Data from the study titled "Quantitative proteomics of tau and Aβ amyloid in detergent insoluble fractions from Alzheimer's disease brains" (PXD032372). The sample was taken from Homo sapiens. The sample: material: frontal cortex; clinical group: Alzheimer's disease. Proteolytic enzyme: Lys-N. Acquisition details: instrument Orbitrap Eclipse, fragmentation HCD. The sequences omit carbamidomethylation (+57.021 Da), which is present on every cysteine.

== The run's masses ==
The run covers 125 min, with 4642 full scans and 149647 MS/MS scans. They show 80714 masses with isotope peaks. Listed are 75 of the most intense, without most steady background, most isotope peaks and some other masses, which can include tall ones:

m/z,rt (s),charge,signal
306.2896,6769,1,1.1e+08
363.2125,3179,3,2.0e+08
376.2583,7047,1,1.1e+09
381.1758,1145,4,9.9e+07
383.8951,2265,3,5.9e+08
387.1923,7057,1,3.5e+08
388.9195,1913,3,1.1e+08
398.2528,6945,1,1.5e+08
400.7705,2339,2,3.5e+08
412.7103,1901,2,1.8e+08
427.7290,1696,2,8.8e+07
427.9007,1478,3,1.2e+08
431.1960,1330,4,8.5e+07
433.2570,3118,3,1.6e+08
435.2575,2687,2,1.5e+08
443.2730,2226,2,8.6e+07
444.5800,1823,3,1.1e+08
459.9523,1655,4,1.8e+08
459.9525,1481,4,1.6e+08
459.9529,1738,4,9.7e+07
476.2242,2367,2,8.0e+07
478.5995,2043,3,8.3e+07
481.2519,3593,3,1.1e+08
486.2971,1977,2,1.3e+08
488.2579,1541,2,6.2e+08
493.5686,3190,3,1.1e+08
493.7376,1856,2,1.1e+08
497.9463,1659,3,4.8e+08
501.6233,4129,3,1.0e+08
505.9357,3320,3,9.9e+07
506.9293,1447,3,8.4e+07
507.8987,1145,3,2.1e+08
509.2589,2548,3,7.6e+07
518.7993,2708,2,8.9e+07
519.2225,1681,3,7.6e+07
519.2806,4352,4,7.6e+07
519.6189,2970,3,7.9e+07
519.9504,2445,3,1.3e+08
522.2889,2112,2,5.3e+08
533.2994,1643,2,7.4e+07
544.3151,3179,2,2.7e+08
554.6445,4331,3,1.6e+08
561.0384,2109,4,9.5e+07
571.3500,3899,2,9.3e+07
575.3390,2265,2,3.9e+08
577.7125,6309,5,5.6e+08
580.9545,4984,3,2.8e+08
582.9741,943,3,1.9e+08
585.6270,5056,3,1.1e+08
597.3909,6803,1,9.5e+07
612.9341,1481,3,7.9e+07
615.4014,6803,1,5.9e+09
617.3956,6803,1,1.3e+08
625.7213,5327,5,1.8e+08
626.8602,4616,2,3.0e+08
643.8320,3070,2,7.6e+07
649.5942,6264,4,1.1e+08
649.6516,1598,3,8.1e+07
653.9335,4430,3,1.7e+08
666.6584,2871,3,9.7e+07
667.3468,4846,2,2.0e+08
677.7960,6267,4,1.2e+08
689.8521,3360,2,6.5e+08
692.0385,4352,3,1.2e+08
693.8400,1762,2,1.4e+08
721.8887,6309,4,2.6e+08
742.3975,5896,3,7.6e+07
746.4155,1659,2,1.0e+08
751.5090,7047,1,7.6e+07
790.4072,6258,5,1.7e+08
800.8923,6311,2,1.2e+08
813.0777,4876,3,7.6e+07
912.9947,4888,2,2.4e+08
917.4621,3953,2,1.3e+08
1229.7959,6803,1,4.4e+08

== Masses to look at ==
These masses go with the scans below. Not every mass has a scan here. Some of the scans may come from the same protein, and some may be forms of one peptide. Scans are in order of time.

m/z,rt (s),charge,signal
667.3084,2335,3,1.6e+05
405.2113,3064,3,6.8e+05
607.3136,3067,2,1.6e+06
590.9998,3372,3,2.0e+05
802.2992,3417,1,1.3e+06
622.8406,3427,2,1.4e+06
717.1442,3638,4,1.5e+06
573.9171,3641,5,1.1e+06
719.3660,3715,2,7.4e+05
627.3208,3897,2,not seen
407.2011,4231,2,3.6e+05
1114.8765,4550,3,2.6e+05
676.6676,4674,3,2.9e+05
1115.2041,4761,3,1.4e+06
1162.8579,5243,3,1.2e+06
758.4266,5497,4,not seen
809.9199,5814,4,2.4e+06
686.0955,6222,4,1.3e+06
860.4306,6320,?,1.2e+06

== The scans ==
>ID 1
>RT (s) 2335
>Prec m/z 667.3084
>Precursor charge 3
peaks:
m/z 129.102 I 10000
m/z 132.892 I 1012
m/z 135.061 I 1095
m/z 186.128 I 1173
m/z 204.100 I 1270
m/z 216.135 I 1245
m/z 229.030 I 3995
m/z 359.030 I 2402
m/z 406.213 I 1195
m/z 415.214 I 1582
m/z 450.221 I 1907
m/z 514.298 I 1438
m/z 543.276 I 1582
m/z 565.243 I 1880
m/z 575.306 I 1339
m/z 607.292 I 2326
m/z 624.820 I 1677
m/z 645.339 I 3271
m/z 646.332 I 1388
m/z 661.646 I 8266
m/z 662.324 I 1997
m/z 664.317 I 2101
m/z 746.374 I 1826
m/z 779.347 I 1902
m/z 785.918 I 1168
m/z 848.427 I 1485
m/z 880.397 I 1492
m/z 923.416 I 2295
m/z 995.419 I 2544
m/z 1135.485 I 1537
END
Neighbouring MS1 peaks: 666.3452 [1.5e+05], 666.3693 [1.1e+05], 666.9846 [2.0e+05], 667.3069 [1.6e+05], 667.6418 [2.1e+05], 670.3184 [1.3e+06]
Peak identities:
450.221	y4+
565.243	y5+
664.317	y6+
779.347	y7+
880.397	y8+
995.419	y9+
514.298	b5+
645.339	b6+
746.374	b7+
1135.485	y11-H2O+
415.214	b8-H2O++
661.646	p-NH3+++
216.135	internal SK
Ranked matches:
#1 KGLSQMTTSADTDVDTSKD, almost certain, 99%

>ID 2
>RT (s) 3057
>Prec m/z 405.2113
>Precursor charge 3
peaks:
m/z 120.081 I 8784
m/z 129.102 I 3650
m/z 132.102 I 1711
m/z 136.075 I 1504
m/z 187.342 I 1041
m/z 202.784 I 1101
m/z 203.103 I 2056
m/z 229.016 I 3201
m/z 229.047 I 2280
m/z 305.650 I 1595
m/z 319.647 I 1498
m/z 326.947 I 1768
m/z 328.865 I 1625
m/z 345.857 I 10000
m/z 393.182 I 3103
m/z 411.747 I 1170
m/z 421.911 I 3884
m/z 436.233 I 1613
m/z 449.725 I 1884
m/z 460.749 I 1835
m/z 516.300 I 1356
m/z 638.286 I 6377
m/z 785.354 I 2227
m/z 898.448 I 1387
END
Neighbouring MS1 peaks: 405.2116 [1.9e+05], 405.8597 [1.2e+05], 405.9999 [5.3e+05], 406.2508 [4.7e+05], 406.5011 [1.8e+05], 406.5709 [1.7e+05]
Peak identities:
203.103	y2+
638.286	b5+
319.647	b5++
785.354	b6+
393.182	b6++
898.448	b7+
449.725	b7++
120.081	imm(F)
Ranked matches:
#1 KEQDHFLISP, highly likely, 90%

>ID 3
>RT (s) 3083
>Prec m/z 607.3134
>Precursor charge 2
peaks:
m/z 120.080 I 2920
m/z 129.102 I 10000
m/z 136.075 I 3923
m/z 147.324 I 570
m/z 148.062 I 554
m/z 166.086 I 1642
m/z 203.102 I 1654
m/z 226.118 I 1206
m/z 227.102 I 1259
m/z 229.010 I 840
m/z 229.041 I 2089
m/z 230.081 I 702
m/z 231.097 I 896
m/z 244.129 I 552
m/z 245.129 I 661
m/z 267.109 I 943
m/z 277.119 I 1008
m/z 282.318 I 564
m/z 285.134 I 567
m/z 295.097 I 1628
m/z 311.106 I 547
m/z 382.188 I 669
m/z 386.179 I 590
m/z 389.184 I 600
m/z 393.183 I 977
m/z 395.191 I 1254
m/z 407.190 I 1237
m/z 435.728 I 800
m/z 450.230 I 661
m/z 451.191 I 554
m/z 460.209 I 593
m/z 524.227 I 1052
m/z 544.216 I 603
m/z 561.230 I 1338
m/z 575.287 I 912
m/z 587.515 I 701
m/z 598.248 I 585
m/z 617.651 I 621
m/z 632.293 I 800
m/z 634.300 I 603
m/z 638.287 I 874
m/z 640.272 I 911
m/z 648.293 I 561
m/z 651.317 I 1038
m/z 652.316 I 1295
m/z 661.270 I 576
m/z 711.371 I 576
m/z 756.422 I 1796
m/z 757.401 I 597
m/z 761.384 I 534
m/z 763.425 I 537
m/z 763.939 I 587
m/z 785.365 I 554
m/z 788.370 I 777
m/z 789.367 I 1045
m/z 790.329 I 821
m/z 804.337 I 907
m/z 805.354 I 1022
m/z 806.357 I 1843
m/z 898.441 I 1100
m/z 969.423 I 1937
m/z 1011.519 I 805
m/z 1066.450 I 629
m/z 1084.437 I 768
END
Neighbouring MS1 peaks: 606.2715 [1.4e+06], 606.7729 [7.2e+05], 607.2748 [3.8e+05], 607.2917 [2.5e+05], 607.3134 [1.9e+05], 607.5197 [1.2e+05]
The same neutral mass as scan 2, in a different charge state and at about the same time. The peaks in common include that scan's b5+, b6+, b6++, b7+ and y2+.
Peak identities:
203.102	y2+
638.287	b5+
785.365	b6+
393.183	b6++
898.441	b7+
1011.519	b8+
120.080	imm(F)
Ranked matches:
#1 KEQDHFLISP, highly likely, 90%

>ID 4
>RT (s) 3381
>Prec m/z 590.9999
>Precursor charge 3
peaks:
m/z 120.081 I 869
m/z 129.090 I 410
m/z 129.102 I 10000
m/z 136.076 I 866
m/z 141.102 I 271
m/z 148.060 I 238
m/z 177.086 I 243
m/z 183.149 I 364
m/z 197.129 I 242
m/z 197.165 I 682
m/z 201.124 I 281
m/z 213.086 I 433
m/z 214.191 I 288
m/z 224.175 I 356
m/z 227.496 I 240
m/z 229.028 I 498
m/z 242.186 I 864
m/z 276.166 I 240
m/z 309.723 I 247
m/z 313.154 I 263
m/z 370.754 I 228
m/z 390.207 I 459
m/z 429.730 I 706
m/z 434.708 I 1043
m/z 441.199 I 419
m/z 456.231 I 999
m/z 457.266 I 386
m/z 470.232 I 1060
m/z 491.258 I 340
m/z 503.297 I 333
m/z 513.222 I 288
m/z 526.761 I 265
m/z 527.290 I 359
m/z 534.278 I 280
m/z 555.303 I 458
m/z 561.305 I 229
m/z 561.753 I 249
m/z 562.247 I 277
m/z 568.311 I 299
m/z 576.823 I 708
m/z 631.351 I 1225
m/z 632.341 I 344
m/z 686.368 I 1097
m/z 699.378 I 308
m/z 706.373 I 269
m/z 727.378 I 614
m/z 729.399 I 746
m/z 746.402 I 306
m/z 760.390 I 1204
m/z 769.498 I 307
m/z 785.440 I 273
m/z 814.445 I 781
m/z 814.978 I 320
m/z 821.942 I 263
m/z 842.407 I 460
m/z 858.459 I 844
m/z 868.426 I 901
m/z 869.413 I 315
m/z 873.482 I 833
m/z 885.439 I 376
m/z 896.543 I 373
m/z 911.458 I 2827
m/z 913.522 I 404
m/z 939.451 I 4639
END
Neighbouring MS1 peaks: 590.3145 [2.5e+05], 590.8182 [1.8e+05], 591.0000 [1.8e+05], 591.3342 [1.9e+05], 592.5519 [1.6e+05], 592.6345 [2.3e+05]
Peak identities:
177.086	y2+
858.459	y8+
429.730	y8++
821.942	y15++
686.368	b6+
913.522	b8+
457.266	b8++
201.124	y4-NH3++
699.378	y13-NH3++
Ranked matches:
#1 KVESEIKVPDVELKSA, highly likely, 90%

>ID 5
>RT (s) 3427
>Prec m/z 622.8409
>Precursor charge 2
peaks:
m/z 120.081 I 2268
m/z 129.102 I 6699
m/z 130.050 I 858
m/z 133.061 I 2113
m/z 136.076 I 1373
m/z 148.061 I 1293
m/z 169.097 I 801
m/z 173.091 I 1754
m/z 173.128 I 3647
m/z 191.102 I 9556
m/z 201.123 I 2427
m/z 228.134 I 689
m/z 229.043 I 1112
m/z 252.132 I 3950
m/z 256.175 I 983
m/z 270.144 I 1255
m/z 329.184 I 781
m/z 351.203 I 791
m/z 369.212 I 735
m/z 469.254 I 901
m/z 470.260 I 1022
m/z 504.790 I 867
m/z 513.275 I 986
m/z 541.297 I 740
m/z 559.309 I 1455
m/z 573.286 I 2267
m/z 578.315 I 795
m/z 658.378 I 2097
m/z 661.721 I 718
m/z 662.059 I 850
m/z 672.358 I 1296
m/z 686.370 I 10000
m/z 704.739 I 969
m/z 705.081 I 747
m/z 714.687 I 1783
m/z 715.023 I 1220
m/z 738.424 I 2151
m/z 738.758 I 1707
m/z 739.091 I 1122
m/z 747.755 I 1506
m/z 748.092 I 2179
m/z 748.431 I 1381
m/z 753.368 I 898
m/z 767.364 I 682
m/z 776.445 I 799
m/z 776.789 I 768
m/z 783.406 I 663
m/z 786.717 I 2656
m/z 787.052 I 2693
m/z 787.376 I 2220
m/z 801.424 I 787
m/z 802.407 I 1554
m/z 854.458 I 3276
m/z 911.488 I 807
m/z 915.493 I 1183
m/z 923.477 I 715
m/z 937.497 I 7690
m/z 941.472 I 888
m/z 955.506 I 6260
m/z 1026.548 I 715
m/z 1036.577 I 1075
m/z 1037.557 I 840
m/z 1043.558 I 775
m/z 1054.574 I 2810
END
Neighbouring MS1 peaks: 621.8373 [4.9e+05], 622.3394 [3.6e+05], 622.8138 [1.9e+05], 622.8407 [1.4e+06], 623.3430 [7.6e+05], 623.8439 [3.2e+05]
Peak identities:
191.102	y2+
559.309	y6+
573.286	b5+
686.370	b6+
854.458	b8+
955.506	b9+
1054.574	b10+
578.315	b11++
173.091	y2-H2O+
541.297	y6-H2O+
937.497	b9-H2O+
469.254	b9-H2O++
1037.557	b10-NH3+
658.378	a6+
169.097	internal PA
173.128	internal TV-CO
201.123	internal TV
252.132	internal PAT-H2O
270.144	internal PAT
369.212	internal PATV
470.260	internal PATVT
Ranked matches:
#1 KSEVEIPATVTA, almost certain, 99%

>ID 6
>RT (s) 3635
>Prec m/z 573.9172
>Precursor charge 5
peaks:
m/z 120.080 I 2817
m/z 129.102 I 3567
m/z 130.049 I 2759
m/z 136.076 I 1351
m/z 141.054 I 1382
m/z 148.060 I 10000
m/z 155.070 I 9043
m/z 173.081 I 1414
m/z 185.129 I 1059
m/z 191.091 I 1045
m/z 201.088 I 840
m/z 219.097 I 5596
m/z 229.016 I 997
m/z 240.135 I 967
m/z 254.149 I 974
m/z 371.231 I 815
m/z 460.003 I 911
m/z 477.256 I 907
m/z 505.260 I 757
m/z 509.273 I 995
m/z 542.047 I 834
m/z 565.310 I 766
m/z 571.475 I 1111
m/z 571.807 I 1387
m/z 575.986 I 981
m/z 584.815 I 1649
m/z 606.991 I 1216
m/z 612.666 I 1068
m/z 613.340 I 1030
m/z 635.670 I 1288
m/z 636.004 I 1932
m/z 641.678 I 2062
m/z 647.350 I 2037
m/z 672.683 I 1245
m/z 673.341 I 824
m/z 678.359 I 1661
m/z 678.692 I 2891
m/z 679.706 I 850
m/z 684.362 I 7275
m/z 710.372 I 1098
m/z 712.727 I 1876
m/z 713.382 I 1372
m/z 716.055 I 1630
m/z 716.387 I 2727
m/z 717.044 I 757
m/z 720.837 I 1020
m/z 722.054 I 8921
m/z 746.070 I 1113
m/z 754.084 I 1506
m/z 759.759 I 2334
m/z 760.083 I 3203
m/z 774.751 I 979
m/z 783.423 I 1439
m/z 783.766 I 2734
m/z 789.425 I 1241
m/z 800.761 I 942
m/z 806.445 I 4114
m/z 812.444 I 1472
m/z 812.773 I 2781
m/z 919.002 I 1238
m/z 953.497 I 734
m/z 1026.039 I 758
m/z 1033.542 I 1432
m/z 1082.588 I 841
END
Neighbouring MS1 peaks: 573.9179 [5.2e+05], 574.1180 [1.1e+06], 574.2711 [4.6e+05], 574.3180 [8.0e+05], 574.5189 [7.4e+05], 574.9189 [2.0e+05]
Peak identities:
148.060	y1+
219.097	y2+
584.815	b9++
612.666	b16+++
641.678	b17+++
1026.039	b18++
684.362	b18+++
1082.588	b19++
722.054	b19+++
759.759	b20+++
783.423	b21+++
812.444	b22+++
130.049	y1-H2O+
201.088	y2-H2O+
953.497	b17-NH3++
371.231	internal LASV
812.773	b22+++ 13C
Ranked matches:
#1 KIREQNRQDVKSAGPQSQLLASVIAE, highly likely, 90%

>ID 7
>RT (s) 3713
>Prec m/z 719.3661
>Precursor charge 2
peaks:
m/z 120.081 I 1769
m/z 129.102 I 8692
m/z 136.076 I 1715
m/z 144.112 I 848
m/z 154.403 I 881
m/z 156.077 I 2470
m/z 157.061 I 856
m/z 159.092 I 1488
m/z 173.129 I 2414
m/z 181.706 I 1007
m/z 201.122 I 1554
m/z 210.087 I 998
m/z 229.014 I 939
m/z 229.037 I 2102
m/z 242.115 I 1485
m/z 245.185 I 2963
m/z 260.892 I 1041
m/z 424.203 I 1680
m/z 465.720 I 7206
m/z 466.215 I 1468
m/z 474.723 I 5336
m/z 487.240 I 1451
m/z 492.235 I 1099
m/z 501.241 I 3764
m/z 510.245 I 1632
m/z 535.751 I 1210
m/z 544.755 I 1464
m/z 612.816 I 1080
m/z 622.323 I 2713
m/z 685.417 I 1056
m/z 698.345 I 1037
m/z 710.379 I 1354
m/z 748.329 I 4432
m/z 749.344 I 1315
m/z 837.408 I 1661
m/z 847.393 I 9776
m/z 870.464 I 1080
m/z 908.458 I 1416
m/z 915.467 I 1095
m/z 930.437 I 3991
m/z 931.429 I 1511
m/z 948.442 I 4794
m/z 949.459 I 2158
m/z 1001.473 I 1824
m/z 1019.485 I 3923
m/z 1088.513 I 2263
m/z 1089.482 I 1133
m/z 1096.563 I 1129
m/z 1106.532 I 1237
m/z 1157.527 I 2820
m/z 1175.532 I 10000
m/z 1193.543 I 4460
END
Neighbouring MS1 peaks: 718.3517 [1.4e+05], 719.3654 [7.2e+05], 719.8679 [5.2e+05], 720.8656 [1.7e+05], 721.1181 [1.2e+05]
Peak identities:
245.185	y2+
748.329	b7+
847.393	b8+
424.203	b8++
948.442	b9+
474.723	b9++
1019.485	b10+
510.245	b10++
1106.532	b11+
1193.543	b12+
930.437	b9-H2O+
931.429	b9-NH3+
465.720	b9-H2O++
466.215	b9-NH3++
1001.473	b10-H2O+
501.241	b10-H2O++
1088.513	b11-H2O+
1089.482	b11-NH3+
544.755	b11-H2O++
1175.532	b12-H2O+
173.129	internal VT-CO
201.122	internal VT
Ranked matches:
#1 KGVSCSEVTASSLI, highly likely, 90%

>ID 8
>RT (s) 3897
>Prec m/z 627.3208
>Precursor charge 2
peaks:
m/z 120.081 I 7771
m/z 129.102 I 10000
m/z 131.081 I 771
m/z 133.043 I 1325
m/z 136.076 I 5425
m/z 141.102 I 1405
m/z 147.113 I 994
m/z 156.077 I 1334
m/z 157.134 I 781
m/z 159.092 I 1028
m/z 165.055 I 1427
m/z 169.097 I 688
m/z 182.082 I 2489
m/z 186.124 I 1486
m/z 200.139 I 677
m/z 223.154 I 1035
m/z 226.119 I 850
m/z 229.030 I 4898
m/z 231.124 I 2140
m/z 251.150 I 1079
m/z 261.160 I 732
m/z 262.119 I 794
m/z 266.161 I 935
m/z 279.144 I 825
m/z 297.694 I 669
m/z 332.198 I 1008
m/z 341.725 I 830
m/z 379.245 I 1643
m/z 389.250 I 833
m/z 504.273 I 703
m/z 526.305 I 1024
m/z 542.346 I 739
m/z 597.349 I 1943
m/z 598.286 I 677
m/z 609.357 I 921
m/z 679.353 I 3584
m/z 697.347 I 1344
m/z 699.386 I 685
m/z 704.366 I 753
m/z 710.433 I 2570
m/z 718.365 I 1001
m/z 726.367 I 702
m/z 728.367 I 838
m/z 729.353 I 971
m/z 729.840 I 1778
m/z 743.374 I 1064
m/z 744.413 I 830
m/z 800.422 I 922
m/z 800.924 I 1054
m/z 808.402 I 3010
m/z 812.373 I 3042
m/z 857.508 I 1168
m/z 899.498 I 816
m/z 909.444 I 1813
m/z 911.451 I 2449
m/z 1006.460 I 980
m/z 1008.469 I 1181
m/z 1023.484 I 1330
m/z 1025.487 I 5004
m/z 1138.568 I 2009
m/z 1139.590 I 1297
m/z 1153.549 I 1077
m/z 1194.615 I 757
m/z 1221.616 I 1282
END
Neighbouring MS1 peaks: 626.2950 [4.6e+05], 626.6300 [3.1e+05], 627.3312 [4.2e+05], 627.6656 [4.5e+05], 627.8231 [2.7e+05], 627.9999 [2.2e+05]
Peak identities:
186.124	b2+
598.286	b6+
697.347	b7+
812.373	b8+
911.451	b9+
1025.487	b10+
1138.568	b11+
169.097	b2-NH3+
679.353	b7-H2O+
1008.469	b10-NH3+
Ranked matches:
#1 KGEGPEVDVNLP, almost certain, 99%
Another precursor seems to contribute: KHIFALFNTEQRNVY, charge 3, m/z 627.33; its peaks: y1+ 182.082, b2+ 266.161, b3+ 379.245, b5+ 597.349, b6+ 710.433, y7+ 909.444, y8+ 1023.484

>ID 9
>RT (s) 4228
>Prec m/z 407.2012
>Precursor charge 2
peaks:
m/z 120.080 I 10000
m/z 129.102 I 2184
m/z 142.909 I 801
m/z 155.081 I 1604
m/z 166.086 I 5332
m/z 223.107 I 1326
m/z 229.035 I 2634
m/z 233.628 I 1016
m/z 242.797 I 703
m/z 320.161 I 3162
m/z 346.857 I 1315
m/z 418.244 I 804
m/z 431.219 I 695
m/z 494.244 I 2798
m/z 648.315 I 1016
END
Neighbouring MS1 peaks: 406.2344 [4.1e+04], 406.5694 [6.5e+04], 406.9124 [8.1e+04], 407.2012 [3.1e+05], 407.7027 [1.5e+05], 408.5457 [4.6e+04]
Peak identities:
166.086	y1+
223.107	y2+
320.161	y3+
494.244	b4+
648.315	b6+
155.081	internal PG
120.080	imm(F)
Ranked matches:
#1 KFSMPGF, highly likely, 95%

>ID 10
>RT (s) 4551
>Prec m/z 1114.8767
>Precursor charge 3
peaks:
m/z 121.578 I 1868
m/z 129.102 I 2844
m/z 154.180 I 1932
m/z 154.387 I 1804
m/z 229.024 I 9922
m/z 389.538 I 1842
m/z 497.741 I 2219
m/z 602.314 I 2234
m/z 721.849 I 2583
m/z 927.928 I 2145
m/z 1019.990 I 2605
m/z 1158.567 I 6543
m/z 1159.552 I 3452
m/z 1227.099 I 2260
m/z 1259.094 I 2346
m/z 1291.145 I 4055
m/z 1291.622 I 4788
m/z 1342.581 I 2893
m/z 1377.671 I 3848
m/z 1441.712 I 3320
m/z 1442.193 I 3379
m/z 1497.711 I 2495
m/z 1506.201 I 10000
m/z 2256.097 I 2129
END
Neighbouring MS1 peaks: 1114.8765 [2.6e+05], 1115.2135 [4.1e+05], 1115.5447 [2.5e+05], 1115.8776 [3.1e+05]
Peak identities:
602.314	b6+
1158.567	b11+
1227.099	b23++
1291.145	b24++
1441.712	b27++
1506.201	b28++
1497.711	b28-NH3++
Ranked matches:
#1 KAATTEPETTQPEGVVVNGREEEQTAEEILS, about even, 60%

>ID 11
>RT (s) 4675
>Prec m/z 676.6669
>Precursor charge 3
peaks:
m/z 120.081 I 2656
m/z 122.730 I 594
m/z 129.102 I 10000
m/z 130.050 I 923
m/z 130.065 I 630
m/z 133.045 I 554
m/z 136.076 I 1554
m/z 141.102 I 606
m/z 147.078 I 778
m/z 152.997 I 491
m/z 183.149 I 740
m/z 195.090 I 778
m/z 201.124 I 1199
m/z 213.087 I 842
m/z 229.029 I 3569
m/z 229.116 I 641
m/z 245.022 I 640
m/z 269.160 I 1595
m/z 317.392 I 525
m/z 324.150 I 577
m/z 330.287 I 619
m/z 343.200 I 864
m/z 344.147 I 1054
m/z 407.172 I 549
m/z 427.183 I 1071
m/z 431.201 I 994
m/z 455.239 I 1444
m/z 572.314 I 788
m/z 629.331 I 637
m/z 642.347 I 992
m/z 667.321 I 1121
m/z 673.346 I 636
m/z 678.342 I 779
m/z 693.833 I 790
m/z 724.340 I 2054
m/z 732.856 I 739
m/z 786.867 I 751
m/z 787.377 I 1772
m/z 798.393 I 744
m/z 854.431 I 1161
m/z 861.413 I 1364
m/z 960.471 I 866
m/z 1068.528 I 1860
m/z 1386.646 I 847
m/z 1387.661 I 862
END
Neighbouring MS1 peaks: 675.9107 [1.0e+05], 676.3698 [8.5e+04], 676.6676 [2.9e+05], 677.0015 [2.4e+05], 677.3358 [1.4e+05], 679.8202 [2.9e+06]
Peak identities:
269.160	y2+
455.239	y3+
667.321	y5+
724.340	y6+
861.413	y7+
431.201	y7++
960.471	y8+
1386.646	y12+
693.833	y12++
786.867	y14++
343.200	b3+
642.347	b6+
854.431	b8+
1068.528	b10+
787.377	b15++
344.147	internal DID
427.183	internal PDVD
1387.661	y12+ 13C
Ranked matches:
#1 KVDIDAPDVDVHGPDWHL, almost certain, 99%

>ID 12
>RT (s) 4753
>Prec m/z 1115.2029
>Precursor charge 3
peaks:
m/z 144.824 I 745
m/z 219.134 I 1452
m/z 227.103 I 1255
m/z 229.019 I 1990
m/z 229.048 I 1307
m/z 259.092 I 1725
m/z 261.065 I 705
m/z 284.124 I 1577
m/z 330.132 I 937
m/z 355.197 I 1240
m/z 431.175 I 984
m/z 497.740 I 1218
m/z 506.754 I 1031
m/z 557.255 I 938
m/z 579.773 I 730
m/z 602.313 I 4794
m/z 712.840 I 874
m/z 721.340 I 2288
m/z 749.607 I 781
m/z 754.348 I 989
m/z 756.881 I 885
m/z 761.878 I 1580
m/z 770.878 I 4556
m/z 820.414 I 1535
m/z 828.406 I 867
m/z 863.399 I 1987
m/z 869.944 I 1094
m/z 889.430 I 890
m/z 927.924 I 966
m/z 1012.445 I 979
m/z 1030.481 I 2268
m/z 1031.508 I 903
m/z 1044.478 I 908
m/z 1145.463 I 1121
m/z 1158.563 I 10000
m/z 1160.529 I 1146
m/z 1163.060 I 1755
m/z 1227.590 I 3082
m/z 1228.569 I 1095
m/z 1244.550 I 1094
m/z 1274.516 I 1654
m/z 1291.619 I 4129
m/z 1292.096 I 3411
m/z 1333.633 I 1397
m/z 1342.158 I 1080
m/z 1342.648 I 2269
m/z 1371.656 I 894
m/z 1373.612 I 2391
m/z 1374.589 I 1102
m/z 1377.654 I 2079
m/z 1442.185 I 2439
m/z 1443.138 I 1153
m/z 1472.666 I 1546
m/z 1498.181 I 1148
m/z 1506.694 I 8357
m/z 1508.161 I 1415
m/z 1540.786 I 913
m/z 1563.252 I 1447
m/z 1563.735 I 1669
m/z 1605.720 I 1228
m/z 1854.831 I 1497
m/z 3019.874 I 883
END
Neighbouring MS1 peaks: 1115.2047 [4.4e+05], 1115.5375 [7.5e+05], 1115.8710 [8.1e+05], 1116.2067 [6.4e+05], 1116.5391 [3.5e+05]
Peak identities:
219.134	y2+
1605.720	y14+
1371.656	y25++
602.313	b6+
828.406	b8+
1158.563	b11+
721.340	b14++
770.878	b15++
820.414	b16++
869.944	b17++
1163.060	b22++
1227.590	b23++
1291.619	b24++
1342.158	b25++
1377.654	b26++
1442.185	b27++
1506.694	b28++
1563.252	b29++
1472.666	y13-H2O+
1563.735	y29-H2O++
355.197	b4-NH3+
506.754	b10-H2O++
712.840	b14-NH3++
761.878	b15-H2O++
1333.633	b25-NH3++
1498.181	b28-NH3++
227.103	internal EP
259.092	internal EE
284.124	internal PEG
330.132	internal AEE
431.175	internal TAEE
557.255	internal PETTQ
Ranked matches:
#1 KAATTEPETTQPEGVVVN[Deamidated]GREEEQTAEEILS, highly likely, 90%

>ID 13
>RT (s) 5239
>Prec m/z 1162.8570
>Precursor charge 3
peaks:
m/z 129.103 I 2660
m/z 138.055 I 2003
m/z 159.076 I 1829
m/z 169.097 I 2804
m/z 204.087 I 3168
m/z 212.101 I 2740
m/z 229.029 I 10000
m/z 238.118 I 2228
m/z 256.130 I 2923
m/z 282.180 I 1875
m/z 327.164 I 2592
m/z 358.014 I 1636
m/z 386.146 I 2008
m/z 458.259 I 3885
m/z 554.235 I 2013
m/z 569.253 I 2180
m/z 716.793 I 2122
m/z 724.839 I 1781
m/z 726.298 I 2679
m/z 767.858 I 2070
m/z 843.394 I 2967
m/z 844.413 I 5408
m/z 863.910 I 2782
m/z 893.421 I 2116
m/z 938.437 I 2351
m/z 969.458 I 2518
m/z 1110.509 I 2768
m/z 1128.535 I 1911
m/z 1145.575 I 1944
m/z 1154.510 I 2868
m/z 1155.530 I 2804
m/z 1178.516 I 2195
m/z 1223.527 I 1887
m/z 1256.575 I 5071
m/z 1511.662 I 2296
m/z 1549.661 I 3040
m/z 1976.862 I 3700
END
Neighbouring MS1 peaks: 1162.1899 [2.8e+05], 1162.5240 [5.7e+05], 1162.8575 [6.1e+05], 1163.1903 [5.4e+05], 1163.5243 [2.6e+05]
Peak identities:
938.437	y7+
1154.510	y9+
863.910	y14++
969.458	y16++
1549.661	b14+
129.103	y1-H2O+
569.253	y9-NH3++
169.097	b2-NH3+
716.793	b13-H2O++
Ranked matches:
#1 KGDEDTKDDSEETVPNPFSQLTDQELEEYK, about even, 60%

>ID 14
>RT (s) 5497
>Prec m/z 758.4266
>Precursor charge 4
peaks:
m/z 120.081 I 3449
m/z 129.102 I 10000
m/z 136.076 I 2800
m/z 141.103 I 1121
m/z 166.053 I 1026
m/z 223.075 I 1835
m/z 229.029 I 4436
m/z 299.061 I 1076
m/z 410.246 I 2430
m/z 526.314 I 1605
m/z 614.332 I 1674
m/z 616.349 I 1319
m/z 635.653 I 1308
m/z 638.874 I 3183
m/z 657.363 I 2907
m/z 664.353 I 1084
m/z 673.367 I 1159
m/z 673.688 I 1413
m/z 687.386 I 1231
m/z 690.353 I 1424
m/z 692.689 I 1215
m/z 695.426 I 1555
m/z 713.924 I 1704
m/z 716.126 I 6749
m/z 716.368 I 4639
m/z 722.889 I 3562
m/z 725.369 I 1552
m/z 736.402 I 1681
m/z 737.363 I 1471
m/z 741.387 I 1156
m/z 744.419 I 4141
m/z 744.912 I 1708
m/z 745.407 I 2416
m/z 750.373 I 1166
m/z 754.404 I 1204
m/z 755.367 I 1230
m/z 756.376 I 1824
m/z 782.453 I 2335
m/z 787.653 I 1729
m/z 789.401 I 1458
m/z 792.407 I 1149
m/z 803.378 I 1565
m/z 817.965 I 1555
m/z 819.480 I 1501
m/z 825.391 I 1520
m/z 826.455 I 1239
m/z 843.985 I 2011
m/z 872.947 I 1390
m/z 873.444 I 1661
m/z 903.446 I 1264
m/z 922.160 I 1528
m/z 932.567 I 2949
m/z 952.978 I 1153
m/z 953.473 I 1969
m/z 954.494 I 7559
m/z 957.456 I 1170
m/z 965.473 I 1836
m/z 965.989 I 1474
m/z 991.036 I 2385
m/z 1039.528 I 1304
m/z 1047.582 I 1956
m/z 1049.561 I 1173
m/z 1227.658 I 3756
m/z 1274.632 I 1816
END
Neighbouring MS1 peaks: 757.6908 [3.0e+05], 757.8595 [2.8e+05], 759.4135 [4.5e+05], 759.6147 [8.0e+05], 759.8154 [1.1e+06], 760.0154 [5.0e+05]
Peak identities:
745.407	y7+
1227.658	y12+
614.332	y12++
526.314	b11++
638.874	b13++
695.426	b14++
843.985	b17-H2O++
Ranked matches:
#1 KGGKPGLTIQAPQLEVSVPSANIEGLEGKL, about even, 60%

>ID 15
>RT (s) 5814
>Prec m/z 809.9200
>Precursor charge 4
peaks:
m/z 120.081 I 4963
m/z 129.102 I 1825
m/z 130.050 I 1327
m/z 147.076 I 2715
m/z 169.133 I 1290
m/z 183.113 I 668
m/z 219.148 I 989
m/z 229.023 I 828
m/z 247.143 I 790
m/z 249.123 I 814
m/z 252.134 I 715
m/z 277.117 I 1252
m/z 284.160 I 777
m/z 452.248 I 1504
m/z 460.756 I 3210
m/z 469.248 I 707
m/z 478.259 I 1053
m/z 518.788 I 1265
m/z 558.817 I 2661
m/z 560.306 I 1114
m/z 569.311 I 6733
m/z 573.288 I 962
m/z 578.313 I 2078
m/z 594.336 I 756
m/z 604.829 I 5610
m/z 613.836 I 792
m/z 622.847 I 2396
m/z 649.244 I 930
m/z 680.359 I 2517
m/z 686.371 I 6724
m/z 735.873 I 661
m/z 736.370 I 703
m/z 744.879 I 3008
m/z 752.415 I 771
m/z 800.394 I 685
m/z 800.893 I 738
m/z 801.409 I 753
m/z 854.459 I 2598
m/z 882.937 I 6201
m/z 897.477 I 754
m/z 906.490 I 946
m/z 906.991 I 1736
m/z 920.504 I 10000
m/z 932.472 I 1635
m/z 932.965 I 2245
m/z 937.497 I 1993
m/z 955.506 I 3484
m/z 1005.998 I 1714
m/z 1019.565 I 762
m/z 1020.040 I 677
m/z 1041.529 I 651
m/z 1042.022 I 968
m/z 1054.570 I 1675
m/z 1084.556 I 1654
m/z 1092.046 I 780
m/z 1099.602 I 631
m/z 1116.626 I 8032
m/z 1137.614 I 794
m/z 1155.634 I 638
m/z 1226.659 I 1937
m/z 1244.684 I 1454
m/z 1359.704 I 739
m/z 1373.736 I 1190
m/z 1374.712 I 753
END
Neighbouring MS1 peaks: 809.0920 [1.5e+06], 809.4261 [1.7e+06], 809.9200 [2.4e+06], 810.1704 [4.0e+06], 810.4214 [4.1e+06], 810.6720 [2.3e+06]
Against scan 5, the neutral mass is about 1991.98 Da heavier. The peaks in common include that scan's b5+, b6+, b8+, b9+, b10+ and b11++.
Peak identities:
147.076	y1+
752.415	y6+
920.504	y8+
460.756	y8++
1019.565	y9+
1116.626	y10+
558.817	y10++
594.336	y11++
1244.684	y12+
622.847	y12++
1359.704	y13+
680.359	y13++
744.879	y14++
882.937	y16++
932.472	y17++
1005.998	y18++
1041.529	y19++
1092.046	y20++
573.288	b5+
686.371	b6+
854.459	b8+
955.506	b9+
478.259	b9++
1054.570	b10+
1155.634	b11+
578.313	b11++
1226.659	b12+
613.836	b12++
1373.736	b13+
130.050	y1-NH3+
452.248	y8-NH3++
1099.602	y10-NH3+
735.873	y14-H2O++
736.370	y14-NH3++
800.394	y15-H2O++
800.893	y15-NH3++
937.497	b9-H2O+
469.248	b9-H2O++
518.788	b10-H2O++
1137.614	b11-H2O+
569.311	b11-H2O++
604.829	b12-H2O++
219.148	internal FV-CO
247.143	internal FV
249.123	internal FE-CO
277.117	internal FE
120.081	imm(F)
932.965	y17++ 13C
1042.022	y19++ 13C
Ranked matches:
#1 KSEVEIPATVTAFVFEEDGAPVPALRQHAQ, almost certain, 99%

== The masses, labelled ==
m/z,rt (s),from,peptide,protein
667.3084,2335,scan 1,KGLSQMTTSADTDVDTSKD,ADD2
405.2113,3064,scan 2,KEQDHFLISP,ADD2
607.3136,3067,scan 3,KEQDHFLISP,ADD2
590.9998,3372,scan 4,KVESEIKVPDVELKSA,AHNAK
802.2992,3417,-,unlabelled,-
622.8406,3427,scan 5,KSEVEIPATVTA,ADD2
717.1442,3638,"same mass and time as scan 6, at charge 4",KIREQNRQDVKSAGPQSQLLASVIAE,ADD2
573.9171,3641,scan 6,KIREQNRQDVKSAGPQSQLLASVIAE,ADD2
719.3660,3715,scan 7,KGVSCSEVTASSLI,ADD2
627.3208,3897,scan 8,KGEGPEVDVNLP,AHNAK
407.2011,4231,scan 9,KFSMPGF,AHNAK
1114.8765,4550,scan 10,KAATTEPETTQPEGVVVNGREEEQTAEEILS (uncertain),"ADD2, if the peptide is right"
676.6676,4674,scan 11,KVDIDAPDVDVHGPDWHL,AHNAK
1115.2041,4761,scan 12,KAATTEPETTQPEGVVVN[Deamidated]GREEEQTAEEILS,ADD2
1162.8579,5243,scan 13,KGDEDTKDDSEETVPNPFSQLTDQELEEYK (uncertain),"ADD2, if the peptide is right"
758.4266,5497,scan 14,KGGKPGLTIQAPQLEVSVPSANIEGLEGKL (uncertain),"AHNAK, if the peptide is right"
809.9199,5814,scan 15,KSEVEIPATVTAFVFEEDGAPVPALRQHAQ,ADD2
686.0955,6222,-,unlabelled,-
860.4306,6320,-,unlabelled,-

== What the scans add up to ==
- Scans 1, 2, 3, 5, 6, 7, 12 and 15: 7 peptides of Beta-adducin (ADD2, P35612). These scans cover residues 163-186, 395-424, 501-526 and 633-682 of its 726 residues. Scans 10 and 13 may belong here too.
- Scans 4, 8, 9 and 11: 4 peptides of Neuroblast differentiation-associated protein AHNAK (AHNAK, Q09666). These scans cover residues 730-747, 842-857, 884-890 and 1140-1151 of its 5890 residues. Scan 14 may belong here too.